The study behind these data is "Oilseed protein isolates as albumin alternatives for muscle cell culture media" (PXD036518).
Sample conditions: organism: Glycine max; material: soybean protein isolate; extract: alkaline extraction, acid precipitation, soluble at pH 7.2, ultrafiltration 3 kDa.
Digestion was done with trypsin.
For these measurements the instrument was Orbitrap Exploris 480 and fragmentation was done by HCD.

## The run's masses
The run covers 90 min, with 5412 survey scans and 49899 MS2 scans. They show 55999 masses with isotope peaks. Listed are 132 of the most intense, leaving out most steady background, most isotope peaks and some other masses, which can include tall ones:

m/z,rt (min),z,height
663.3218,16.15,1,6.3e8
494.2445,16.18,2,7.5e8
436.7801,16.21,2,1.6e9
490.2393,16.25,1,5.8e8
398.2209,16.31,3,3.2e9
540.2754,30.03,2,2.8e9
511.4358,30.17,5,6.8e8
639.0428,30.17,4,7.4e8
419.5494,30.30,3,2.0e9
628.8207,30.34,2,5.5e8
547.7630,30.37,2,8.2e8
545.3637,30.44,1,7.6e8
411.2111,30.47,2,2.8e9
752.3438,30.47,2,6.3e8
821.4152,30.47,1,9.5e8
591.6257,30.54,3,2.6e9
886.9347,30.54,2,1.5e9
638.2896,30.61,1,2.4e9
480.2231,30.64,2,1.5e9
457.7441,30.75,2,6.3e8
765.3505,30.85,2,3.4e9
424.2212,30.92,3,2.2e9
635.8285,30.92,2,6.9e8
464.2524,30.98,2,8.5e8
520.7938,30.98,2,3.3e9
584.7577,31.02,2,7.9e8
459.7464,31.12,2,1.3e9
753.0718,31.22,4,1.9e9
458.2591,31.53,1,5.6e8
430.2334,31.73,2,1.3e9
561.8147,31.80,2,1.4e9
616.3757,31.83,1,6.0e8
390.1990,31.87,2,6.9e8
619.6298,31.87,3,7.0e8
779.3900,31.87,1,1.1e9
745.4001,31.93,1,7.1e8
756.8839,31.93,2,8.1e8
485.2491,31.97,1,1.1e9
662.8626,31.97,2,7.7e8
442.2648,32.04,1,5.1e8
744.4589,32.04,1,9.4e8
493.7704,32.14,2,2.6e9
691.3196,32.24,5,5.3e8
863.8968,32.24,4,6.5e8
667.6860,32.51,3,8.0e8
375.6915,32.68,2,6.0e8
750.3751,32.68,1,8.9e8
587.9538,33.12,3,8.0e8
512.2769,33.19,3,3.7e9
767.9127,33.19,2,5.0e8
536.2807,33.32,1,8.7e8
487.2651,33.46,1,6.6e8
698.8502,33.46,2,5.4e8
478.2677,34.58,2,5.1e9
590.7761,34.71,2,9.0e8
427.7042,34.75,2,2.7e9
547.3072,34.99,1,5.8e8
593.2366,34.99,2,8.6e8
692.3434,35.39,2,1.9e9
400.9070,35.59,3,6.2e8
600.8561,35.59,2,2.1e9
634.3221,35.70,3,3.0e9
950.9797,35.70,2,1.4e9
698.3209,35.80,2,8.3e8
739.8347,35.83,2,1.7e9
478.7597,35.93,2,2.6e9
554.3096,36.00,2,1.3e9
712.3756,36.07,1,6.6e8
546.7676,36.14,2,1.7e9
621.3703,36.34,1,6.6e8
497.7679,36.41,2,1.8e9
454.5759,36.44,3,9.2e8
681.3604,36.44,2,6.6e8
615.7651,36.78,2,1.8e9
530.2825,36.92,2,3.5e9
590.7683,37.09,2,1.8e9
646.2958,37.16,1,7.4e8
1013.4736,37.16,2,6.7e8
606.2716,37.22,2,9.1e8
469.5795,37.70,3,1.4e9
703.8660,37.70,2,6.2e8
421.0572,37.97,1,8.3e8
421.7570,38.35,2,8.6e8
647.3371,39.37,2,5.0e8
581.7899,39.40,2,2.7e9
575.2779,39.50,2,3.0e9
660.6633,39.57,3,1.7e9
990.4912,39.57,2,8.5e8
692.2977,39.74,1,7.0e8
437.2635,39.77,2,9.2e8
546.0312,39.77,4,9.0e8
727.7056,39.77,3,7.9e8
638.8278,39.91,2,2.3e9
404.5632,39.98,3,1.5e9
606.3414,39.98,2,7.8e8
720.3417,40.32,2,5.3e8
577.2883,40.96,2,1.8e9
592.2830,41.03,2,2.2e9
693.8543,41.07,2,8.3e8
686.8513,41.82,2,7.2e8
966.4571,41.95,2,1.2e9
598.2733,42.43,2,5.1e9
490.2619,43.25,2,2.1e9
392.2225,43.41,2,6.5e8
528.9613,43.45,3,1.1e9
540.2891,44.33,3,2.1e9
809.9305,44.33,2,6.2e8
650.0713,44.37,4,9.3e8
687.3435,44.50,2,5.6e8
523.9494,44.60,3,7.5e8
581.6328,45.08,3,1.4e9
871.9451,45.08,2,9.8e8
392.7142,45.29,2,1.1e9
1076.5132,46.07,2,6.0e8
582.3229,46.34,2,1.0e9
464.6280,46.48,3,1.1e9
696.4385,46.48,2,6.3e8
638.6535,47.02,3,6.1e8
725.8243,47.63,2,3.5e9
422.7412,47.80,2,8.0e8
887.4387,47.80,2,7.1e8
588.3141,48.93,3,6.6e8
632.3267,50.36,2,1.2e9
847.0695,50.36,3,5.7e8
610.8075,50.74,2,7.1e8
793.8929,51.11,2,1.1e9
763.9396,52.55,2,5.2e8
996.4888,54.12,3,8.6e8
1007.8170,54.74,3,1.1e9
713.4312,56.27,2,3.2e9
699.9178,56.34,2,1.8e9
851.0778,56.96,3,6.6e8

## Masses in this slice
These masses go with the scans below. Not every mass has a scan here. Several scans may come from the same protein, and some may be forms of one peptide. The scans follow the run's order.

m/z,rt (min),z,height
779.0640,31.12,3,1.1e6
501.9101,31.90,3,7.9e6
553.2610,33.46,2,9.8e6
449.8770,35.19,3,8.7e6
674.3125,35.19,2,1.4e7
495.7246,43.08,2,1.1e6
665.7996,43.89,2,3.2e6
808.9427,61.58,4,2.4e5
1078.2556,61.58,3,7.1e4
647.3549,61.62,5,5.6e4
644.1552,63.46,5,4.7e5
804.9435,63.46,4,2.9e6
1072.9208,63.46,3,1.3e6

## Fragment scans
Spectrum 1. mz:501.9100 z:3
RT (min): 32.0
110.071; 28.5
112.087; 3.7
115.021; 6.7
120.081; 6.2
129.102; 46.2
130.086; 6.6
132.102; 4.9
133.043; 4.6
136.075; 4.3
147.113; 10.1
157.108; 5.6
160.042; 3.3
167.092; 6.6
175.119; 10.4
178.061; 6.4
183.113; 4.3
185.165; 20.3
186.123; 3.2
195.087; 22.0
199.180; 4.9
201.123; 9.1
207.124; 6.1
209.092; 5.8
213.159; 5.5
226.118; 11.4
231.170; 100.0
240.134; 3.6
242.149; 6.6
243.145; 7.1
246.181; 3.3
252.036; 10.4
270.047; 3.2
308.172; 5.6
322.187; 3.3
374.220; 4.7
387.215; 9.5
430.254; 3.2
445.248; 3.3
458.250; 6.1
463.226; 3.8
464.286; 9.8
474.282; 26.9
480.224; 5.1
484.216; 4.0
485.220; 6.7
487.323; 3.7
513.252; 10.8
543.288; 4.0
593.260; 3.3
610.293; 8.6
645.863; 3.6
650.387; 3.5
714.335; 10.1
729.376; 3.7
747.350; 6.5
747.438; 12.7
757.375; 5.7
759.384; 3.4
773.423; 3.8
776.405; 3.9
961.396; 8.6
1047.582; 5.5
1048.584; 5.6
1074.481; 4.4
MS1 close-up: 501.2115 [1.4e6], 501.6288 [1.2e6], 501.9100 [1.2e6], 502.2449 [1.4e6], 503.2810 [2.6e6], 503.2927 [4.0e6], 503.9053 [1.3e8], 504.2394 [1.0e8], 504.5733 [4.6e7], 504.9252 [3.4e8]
Matched peaks:
110.071 → imm(H)
112.087 → imm(R-NH3)
120.081 → imm(F)
157.108 → y1-H2O
175.119 → y1
463.226 → y4
513.252 → b4
610.293 → y5
729.376 → a6
747.350 → y6
757.375 → b6
ID: RQNNPFHFSSNR, probability 0.90

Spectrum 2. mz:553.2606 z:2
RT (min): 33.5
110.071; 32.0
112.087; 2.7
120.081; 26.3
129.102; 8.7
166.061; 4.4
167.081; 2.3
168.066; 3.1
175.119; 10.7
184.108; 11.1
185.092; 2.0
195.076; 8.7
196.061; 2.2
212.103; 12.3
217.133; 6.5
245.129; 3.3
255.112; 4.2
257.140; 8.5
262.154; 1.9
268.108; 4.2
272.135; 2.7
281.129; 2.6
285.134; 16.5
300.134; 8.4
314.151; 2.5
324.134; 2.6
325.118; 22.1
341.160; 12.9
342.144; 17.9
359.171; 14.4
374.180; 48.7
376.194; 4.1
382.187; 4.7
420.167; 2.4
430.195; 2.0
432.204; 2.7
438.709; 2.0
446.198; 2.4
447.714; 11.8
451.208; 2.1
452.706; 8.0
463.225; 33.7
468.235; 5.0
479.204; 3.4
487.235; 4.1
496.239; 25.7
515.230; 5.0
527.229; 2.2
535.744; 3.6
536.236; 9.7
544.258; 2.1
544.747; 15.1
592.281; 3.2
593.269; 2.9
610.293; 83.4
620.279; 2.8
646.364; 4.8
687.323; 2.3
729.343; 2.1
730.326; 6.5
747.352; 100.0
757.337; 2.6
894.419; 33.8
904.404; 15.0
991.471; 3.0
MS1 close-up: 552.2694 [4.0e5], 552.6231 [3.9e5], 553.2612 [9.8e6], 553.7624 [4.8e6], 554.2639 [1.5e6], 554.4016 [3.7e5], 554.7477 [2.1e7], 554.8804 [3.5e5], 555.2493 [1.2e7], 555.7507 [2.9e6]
Compared with scan 1, this peptide measures about 398.20 Da lighter. The peaks in common include that scan's y1, y4, y5 and y6. Moved by the same mass: scan 1's b6 to 359.171 (b3 here).
Matched peaks:
110.071 → imm(H)
112.087 → imm(R-NH3)
120.081 → imm(F)
175.119 → y1
184.108 → a2
195.076 → b2-NH3
212.103 → b2
217.133 → int(PF-CO)
245.129 → int(PF)
257.140 → int(FH-CO)
272.135 → y2-NH3
285.134 → int(FH)
341.160 → b3-H2O
342.144 → b3-NH3
359.171 → b3
374.180 → y6++
376.194 → y3
382.187 → int(PFH)
432.204 → int(FHF)
438.709 → y7-H2O++
446.198 → y4-NH3
447.714 → y7++
463.225 → y4
479.204 → b4-NH3
487.235 → y8-H2O++
544.258 → precursor-H2O++
544.747 → precursor-NH3++
592.281 → y5-H2O
593.269 → y5-NH3
610.293 → y5
729.343 → y6-H2O
730.326 → b6
747.352 → y6
894.419 → y7
991.471 → y8
ID: NPFHFSSNR, probability 0.99

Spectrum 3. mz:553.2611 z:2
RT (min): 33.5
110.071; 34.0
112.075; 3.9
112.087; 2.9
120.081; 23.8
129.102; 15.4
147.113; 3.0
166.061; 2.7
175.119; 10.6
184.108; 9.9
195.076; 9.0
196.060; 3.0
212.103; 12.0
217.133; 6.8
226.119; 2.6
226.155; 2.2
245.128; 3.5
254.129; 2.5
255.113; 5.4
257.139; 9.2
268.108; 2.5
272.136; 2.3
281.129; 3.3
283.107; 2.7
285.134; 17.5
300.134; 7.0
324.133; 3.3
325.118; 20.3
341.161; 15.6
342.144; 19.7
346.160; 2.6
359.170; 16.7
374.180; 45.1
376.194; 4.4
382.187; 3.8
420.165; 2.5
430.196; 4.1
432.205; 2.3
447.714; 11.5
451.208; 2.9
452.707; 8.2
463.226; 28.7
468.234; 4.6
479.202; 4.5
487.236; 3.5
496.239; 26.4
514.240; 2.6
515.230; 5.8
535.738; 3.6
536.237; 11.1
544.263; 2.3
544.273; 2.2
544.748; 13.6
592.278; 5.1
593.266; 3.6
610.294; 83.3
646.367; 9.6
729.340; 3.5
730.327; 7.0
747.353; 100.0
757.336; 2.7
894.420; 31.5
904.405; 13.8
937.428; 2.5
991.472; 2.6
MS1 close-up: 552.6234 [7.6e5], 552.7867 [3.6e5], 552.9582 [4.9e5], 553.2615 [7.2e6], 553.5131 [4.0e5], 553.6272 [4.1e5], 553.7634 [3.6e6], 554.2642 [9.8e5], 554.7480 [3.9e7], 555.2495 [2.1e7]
The same precursor as scan 2 and at about the same time. Recurring here: that scan's y3, y4, y5, y6, y6++, y7, y7++ and y8.
Matched peaks:
110.071 → imm(H)
112.087 → imm(R-NH3)
120.081 → imm(F)
175.119 → y1
184.108 → a2
195.076 → b2-NH3
212.103 → b2
217.133 → int(PF-CO)
245.128 → int(PF)
257.139 → int(FH-CO)
272.136 → y2-NH3
285.134 → int(FH)
341.161 → b3-H2O
342.144 → b3-NH3
359.170 → b3
374.180 → y6++
376.194 → y3
382.187 → int(PFH)
432.205 → int(FHF)
447.714 → y7++
463.226 → y4
479.202 → b4-NH3
487.236 → y8-H2O++
544.748 → precursor-NH3++
592.278 → y5-H2O
593.266 → y5-NH3
610.294 → y5
729.340 → y6-H2O
730.327 → b6
747.353 → y6
894.420 → y7
991.472 → y8
ID: NPFHFSSNR, probability 0.99

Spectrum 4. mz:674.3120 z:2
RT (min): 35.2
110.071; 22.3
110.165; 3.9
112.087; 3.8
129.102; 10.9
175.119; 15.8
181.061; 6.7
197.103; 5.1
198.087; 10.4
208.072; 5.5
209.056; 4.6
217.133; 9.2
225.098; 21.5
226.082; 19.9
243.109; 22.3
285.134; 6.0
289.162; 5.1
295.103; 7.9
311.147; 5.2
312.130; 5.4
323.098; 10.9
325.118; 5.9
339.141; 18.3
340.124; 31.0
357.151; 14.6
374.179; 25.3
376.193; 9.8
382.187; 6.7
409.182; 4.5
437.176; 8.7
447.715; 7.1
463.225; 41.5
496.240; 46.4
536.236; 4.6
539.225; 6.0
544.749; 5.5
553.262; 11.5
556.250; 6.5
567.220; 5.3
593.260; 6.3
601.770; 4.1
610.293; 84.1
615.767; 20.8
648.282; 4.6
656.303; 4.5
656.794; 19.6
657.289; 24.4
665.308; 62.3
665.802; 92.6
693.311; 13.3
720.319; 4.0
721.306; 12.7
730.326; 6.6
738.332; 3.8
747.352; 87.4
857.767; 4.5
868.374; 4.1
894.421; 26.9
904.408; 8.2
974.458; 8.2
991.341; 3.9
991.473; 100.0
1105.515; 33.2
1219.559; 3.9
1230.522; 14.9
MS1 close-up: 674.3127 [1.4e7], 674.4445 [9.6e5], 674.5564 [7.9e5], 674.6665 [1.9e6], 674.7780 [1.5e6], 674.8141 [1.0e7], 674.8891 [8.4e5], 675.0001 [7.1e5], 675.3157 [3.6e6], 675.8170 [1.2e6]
Compared with scan 1, the neutral mass is about 156.10 Da lighter. The peaks in common include scan 1's y1, y4, y5 and y6. Moved by the same mass: scan 1's b4 to 357.151 (b3 here).
Matched peaks:
110.071 → imm(H)
112.087 → imm(R-NH3)
175.119 → y1
225.098 → b2-H2O
226.082 → b2-NH3
243.109 → b2
285.134 → int(FH)
289.162 → y2
339.141 → b3-H2O
340.124 → b3-NH3
357.151 → b3
374.179 → y6++
376.193 → y3
382.187 → int(PFH)
437.176 → b4-NH3
447.715 → y7++
463.225 → y4
496.240 → y8++
544.749 → y9-NH3++
553.262 → y9++
601.770 → y10-NH3++
610.293 → y5
665.308 → precursor-H2O++
665.802 → precursor-NH3++
720.319 → b6-H2O
721.306 → b6-NH3
730.326 → y6-NH3
738.332 → b6
747.352 → y6
868.374 → b7-NH3
894.421 → y7
991.473 → y8
1105.515 → y9
1219.559 → y10
ID: QNNPFHFSSNR, probability 0.99

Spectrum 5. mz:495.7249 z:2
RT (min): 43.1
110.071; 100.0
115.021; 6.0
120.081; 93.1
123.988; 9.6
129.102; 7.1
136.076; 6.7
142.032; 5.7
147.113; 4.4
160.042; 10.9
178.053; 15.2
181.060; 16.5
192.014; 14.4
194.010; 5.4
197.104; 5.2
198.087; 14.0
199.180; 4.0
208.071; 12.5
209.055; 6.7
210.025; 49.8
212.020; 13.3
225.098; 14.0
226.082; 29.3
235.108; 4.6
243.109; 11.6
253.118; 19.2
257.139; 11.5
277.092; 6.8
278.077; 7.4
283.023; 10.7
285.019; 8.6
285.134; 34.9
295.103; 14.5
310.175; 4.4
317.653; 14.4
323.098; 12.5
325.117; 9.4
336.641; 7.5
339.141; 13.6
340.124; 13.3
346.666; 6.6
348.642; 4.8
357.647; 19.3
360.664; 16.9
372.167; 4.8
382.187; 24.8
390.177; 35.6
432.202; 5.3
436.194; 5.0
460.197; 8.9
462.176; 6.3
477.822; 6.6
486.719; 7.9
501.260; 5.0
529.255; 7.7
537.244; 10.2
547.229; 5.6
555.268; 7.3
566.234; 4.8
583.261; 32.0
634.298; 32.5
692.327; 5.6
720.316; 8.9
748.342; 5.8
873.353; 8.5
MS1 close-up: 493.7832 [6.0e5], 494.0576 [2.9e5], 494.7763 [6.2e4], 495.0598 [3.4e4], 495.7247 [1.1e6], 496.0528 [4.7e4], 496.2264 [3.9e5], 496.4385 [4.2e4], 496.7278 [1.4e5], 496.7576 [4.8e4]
Against scan 4, the neutral mass is about 357.17 Da lighter. Shared peaks include scan 4's b2. Moved by the same mass, divided by the ion's charge: that scan's y5 to 253.118 (y2 here), y6 to 390.177 (y3 here), y7 to 537.244 (y4 here), y8 to 634.298 (y5 here), y8++ to 317.653 (y5++ here).
Matched peaks:
110.071 → imm(H)
120.081 → imm(F)
225.098 → b2-H2O
226.082 → b2-NH3
235.108 → y2-H2O
243.109 → b2
253.118 → y2
257.139 → int(FH-CO)
285.134 → int(FH)
317.653 → y5++
339.141 → b3-H2O
340.124 → b3-NH3
360.664 → b6-H2O++
372.167 → y3-H2O
382.187 → int(PFH)
390.177 → y3
432.202 → int(FHF)
436.194 → b4-H2O
486.719 → precursor-H2O++
529.255 → int(PFHF)
537.244 → y4
583.261 → b5-H2O
634.298 → y5
720.316 → b6-H2O
748.342 → y6
ID: QNNPFHFS, probability 0.99

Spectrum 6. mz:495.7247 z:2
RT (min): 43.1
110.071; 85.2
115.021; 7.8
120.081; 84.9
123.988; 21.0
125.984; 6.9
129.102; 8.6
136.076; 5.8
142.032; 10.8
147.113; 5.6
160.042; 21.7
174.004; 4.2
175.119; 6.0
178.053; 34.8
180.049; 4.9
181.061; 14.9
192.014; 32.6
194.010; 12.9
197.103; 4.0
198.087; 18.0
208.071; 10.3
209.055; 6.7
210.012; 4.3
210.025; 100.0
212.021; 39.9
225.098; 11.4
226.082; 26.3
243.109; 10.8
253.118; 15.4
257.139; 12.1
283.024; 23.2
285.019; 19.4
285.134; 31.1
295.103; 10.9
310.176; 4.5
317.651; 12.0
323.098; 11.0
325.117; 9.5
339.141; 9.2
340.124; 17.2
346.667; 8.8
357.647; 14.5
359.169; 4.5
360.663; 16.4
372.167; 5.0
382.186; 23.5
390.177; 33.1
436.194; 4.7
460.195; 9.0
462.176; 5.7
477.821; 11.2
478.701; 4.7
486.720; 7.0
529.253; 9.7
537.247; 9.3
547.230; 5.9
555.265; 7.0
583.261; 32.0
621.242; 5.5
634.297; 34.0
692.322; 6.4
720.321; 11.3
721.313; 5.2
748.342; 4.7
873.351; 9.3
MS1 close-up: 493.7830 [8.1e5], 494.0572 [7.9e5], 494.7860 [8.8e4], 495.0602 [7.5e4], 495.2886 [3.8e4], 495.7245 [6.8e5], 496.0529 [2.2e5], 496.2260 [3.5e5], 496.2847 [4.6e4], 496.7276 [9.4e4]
The same precursor as scan 5 and at about the same time. Recurring here: scan 5's b2, y2, y3, y4, y5, y5++ and y6.
Matched peaks:
110.071 → imm(H)
120.081 → imm(F)
225.098 → b2-H2O
226.082 → b2-NH3
243.109 → b2
253.118 → y2
257.139 → int(FH-CO)
285.134 → int(FH)
317.651 → y5++
339.141 → b3-H2O
340.124 → b3-NH3
359.169 → int(NPF)
360.663 → b6-H2O++
372.167 → y3-H2O
382.186 → int(PFH)
390.177 → y3
436.194 → b4-H2O
486.720 → precursor-H2O++
529.253 → int(PFHF)
537.247 → y4
583.261 → b5-H2O
634.297 → y5
720.321 → b6-H2O
748.342 → y6
ID: QNNPFHFS, probability 0.99

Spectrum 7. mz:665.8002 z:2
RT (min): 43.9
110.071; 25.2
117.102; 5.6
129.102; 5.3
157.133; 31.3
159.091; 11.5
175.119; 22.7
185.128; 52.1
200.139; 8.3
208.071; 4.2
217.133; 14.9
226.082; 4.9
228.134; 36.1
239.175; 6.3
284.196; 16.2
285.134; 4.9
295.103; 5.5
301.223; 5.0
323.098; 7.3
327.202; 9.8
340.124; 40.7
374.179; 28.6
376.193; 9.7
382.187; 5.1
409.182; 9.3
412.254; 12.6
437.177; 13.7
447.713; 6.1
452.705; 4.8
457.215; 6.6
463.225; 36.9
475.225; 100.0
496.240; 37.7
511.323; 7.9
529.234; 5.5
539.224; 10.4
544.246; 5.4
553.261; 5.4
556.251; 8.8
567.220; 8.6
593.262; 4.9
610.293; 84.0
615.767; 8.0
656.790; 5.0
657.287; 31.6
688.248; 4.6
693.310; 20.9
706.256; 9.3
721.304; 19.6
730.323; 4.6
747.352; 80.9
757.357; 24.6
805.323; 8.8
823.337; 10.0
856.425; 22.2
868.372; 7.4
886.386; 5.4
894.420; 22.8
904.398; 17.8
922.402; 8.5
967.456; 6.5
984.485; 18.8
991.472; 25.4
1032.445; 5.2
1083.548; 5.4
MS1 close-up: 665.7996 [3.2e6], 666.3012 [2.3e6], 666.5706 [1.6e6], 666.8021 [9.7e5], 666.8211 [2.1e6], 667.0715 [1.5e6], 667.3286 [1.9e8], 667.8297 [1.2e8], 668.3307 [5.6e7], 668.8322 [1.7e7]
Compared with scan 4, this peptide measures about 17.02 Da lighter. Shared peaks include that scan's y5, y6, y6++, y7, y7++, y8, y8++ and y9++. Moved by the same mass: that scan's b2 to 226.082, b3 to 340.124, b6 to 721.304.
Matched peaks:
110.071 → imm(H)
175.119 → y1
208.071 → b2-H2O
226.082 → b2
285.134 → int(FH)
323.098 → b3-NH3
340.124 → b3
374.179 → y6++
376.193 → y3
382.187 → int(PFH)
409.182 → a4
437.177 → b4
447.713 → y7++
463.225 → y4
496.240 → y8++
553.261 → y9++
567.220 → b5-NH3
593.262 → y5-NH3
610.293 → y5
656.790 → precursor-H2O++
657.287 → precursor-NH3++
693.310 → a6
721.304 → b6
730.323 → y6-NH3
747.352 → y6
868.372 → b7
894.420 → y7
991.472 → y8
ID: (pyro)-QNNPFHFSSNR, probability 0.99

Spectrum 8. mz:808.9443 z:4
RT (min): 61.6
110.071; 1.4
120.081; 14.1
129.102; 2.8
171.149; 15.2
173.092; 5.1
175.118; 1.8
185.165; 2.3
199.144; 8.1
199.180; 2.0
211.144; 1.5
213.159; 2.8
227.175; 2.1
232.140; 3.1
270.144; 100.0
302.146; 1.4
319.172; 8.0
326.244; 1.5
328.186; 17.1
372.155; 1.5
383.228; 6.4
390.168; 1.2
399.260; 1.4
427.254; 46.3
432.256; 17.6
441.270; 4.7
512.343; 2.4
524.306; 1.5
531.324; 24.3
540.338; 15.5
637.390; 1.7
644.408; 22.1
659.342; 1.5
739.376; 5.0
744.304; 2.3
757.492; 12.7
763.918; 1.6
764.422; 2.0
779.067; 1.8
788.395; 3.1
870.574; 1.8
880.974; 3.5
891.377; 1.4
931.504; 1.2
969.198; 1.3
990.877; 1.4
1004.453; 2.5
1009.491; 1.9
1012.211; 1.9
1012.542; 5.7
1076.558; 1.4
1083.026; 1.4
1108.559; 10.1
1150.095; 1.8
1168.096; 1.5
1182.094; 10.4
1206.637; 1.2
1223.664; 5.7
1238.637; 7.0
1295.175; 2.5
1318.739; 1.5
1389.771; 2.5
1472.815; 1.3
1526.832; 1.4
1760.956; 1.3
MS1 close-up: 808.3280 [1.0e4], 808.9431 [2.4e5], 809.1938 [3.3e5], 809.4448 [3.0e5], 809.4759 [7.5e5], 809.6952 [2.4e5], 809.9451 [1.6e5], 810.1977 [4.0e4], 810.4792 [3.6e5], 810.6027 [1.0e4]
Matched peaks:
110.071 → imm(H)
120.081 → imm(F)
171.149 → a2
175.118 → y1
185.165 → int(LV-CO)
199.144 → b2
199.180 → int(LL-CO)
211.144 → int(LP)
213.159 → int(LV)
227.175 → int(LL)
232.140 → y2
302.146 → y3-NH3
319.172 → y3
326.244 → int(LLV)
328.186 → b3
390.168 → int(ELM(ox))
432.256 → y4
441.270 → b4
524.306 → b5-CH4SO
531.324 → y5
644.408 → y6
659.342 → b6
739.376 → b20+++
757.492 → y7
763.918 → y14++
764.422 → y14++ isotope
788.395 → b21+++
870.574 → y8
880.974 → y16++
931.504 → y25+++
969.198 → y26+++
1012.211 → y27+++
1012.542 → y27+++ isotope
1108.559 → b20++
1182.094 → b21++
1223.664 → y22++
1238.637 → b22++
1295.175 → b23++
1318.739 → y12
1389.771 → y13
1472.815 → b13
1526.832 → y14
1760.956 → y16
ID: VVELM(ox)AKPNTLFLPHHADADFLLLVLSGR, probability 0.99

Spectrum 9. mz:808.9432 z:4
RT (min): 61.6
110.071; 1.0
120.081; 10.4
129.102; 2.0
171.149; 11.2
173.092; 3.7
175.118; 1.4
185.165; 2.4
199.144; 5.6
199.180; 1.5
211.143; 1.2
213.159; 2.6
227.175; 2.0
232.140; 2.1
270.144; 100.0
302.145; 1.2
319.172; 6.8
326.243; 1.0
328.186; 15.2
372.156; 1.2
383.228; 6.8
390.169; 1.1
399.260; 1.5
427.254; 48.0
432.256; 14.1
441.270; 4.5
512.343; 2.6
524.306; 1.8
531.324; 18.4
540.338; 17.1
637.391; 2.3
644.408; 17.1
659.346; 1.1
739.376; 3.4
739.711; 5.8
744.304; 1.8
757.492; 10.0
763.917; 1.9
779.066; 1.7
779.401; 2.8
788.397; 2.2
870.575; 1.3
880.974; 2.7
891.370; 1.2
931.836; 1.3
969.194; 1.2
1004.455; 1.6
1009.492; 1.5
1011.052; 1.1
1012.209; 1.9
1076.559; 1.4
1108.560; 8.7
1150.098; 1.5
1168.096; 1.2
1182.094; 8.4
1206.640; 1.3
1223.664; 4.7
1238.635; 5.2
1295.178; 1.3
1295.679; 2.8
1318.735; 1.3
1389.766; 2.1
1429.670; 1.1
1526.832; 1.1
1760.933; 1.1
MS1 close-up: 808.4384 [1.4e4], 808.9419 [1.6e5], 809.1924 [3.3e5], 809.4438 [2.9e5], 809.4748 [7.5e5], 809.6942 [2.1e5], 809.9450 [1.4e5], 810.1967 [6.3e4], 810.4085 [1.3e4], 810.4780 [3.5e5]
The same precursor as scan 8 and at about the same time. The peaks in common include that scan's y13, y14, y14++, y16, y16++, y22++, y26+++ and y27+++.
Matched peaks:
110.071 → imm(H)
120.081 → imm(F)
171.149 → a2
175.118 → y1
185.165 → int(LV-CO)
199.144 → b2
199.180 → int(LL-CO)
211.143 → int(LP)
213.159 → int(LV)
227.175 → int(LL)
232.140 → y2
302.145 → y3-NH3
319.172 → y3
326.243 → int(LLV)
328.186 → b3
372.156 → int(ELM(ox)-H2O)
390.169 → int(ELM(ox))
432.256 → y4
441.270 → b4
524.306 → b5-CH4SO
531.324 → y5
644.408 → y6
659.346 → b6
739.376 → b20+++
739.711 → b20+++ isotope
757.492 → y7
763.917 → y14++
788.397 → b21+++
870.575 → y8
880.974 → y16++
969.194 → y26+++
1011.052 → y18++
1012.209 → y27+++
1108.560 → b20++
1182.094 → b21++
1223.664 → y22++
1238.635 → b22++
1295.178 → b23++
1295.679 → b23++ isotope
1318.735 → y12
1389.766 → y13
1526.832 → y14
1760.933 → y16
ID: VVELM(ox)AKPNTLFLPHHADADFLLLVLSGR, probability 0.99

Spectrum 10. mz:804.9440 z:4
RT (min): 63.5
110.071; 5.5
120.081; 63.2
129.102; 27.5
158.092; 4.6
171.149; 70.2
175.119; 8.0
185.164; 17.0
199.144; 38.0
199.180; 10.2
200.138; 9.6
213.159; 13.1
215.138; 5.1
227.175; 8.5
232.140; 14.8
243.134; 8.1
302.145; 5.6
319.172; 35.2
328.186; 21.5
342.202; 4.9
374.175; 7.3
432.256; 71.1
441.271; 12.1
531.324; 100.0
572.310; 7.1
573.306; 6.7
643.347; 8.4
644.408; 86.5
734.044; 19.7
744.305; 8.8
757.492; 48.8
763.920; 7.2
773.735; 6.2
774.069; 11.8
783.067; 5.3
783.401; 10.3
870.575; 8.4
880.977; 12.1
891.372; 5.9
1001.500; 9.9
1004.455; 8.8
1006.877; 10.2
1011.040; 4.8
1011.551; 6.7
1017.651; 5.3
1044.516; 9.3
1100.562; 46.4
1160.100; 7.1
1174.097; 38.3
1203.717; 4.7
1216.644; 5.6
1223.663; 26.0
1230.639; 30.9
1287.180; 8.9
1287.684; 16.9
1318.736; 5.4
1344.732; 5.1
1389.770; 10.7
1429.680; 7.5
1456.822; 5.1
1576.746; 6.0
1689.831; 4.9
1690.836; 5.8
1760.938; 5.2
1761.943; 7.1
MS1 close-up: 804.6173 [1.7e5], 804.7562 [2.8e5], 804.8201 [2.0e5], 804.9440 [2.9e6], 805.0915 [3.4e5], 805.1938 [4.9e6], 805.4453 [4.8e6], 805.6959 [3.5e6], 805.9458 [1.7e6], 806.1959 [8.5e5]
Relative to scan 9, this peptide measures about 16.00 Da lighter. Recurring here: scan 9's y7, y8, y12, y13, y14++, y16, y16++ and y22++. Moved by the same mass, divided by the ion's charge: that scan's b6 to 643.347, b20++ to 1100.562, b20+++ to 734.044, b21++ to 1174.097, b21+++ to 783.067.
Matched peaks:
110.071 → imm(H)
120.081 → imm(F)
158.092 → y1-NH3
171.149 → a2
175.119 → y1
185.164 → int(LV-CO)
199.144 → b2
199.180 → int(LL-CO)
200.138 → int(AK)
213.159 → int(LV)
215.138 → int(TL)
227.175 → int(LL)
232.140 → y2
243.134 → int(EL)
302.145 → y3-NH3
319.172 → y3
328.186 → b3
342.202 → int(VEL)
374.175 → int(ELM)
432.256 → y4
441.271 → b4
531.324 → y5
572.310 → b5
573.306 → int(PNTLF)
643.347 → b6
644.408 → y6
734.044 → b20+++
757.492 → y7
763.920 → y14++
783.067 → b21+++
783.401 → b21+++ isotope
870.575 → y8
880.977 → y16++
1006.877 → y27+++
1017.651 → y9
1100.562 → b20++
1174.097 → b21++
1203.717 → y11
1223.663 → y22++
1230.639 → b22++
1287.180 → b23++
1287.684 → b23++ isotope
1318.736 → y12
1389.770 → y13
1456.822 → b13
1760.938 → y16
1761.943 → y16 isotope
ID: VVELMAKPNTLFLPHHADADFLLLVLSGR, probability 0.99

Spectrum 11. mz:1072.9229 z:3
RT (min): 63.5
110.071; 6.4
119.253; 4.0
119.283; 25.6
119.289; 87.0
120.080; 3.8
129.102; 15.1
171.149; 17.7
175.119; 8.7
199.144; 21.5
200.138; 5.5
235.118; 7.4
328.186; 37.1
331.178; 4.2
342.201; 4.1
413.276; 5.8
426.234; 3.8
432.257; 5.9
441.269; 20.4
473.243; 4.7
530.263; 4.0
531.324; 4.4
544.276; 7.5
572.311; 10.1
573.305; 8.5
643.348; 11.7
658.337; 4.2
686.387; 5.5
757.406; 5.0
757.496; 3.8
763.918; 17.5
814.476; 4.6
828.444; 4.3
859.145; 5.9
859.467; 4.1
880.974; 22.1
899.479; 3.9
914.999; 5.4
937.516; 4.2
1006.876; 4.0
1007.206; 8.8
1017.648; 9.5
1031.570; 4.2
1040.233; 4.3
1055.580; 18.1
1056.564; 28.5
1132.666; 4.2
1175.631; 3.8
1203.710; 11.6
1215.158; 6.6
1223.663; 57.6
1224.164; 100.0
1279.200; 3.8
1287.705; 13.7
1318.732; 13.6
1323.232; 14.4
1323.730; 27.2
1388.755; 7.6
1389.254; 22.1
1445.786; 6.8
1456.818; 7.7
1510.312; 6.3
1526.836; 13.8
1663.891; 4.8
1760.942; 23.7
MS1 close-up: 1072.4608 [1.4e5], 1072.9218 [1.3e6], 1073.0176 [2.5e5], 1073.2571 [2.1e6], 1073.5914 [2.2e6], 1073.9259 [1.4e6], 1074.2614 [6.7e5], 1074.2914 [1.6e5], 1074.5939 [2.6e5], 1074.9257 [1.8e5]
The same neutral mass as scan 10, in a different charge state and at about the same time. Shared peaks include scan 10's y9, y11, y12, y14++, y16, y16++, y22++ and y27+++.
Matched peaks:
110.071 → imm(H)
120.080 → imm(F)
171.149 → a2
175.119 → y1
199.144 → b2
200.138 → int(AK)
235.118 → int(PH)
328.186 → b3
331.178 → int(MAK)
342.201 → int(VEL)
413.276 → a4
426.234 → b8-NH3++
432.257 → y4
441.269 → b4
473.243 → int(VELM)
531.324 → y5
572.311 → b5
573.305 → int(PNTLF)
643.348 → b6
686.387 → y13-H2O++
757.496 → y7
763.918 → y14++
880.974 → y16++
937.516 → y17++
1006.876 → y27+++
1007.206 → y27+++ isotope
1017.648 → y9
1132.666 → y10
1203.710 → y11
1215.158 → y22-NH3++
1223.663 → y22++
1224.164 → y22++ isotope
1279.200 → y23-NH3++
1287.705 → y23++
1318.732 → y12
1323.232 → y24++
1323.730 → y24++ isotope
1388.755 → y25++
1389.254 → y25++ isotope
1456.818 → b13
1526.836 → y14
1663.891 → y15
1760.942 → y16
ID: VVELMAKPNTLFLPHHADADFLLLVLSGR, probability 0.99

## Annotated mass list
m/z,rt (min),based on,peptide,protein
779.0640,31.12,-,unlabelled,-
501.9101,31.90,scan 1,RQNNPFHFSSNR,Cupin type-1 domain-containing protein (A0A0R0HYM3)
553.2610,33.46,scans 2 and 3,NPFHFSSNR,Cupin type-1 domain-containing protein (A0A0R0HYM3)
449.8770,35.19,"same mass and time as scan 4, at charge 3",QNNPFHFSSNR,Cupin type-1 domain-containing protein (A0A0R0HYM3)
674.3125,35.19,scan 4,QNNPFHFSSNR,Cupin type-1 domain-containing protein (A0A0R0HYM3)
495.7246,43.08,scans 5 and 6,QNNPFHFS,Cupin type-1 domain-containing protein (A0A0R0HYM3)
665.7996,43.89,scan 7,(pyro)-QNNPFHFSSNR,Cupin type-1 domain-containing protein (A0A0R0HYM3)
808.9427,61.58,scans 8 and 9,VVELM(ox)AKPNTLFLPHHADADFLLLVLSGR,Cupin type-1 domain-containing protein (A0A0R0HYM3)
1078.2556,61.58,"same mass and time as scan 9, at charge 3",VVELM(ox)AKPNTLFLPHHADADFLLLVLSGR,Cupin type-1 domain-containing protein (A0A0R0HYM3)
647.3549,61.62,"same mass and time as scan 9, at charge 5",VVELM(ox)AKPNTLFLPHHADADFLLLVLSGR,Cupin type-1 domain-containing protein (A0A0R0HYM3)
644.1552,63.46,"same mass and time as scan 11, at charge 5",VVELMAKPNTLFLPHHADADFLLLVLSGR,Cupin type-1 domain-containing protein (A0A0R0HYM3)
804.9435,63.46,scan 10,VVELMAKPNTLFLPHHADADFLLLVLSGR,Cupin type-1 domain-containing protein (A0A0R0HYM3)
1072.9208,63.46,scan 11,VVELMAKPNTLFLPHHADADFLLLVLSGR,Cupin type-1 domain-containing protein (A0A0R0HYM3)

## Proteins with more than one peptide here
- Scans 1, 2, 3, 4, 5, 6, 7, 8, 9, 10 and 11: 5 peptides of Cupin type-1 domain-containing protein (GLYMA_10G246500, A0A0R0HYM3). These scans cover residues 188-199 and 232-260 of its 596 residues.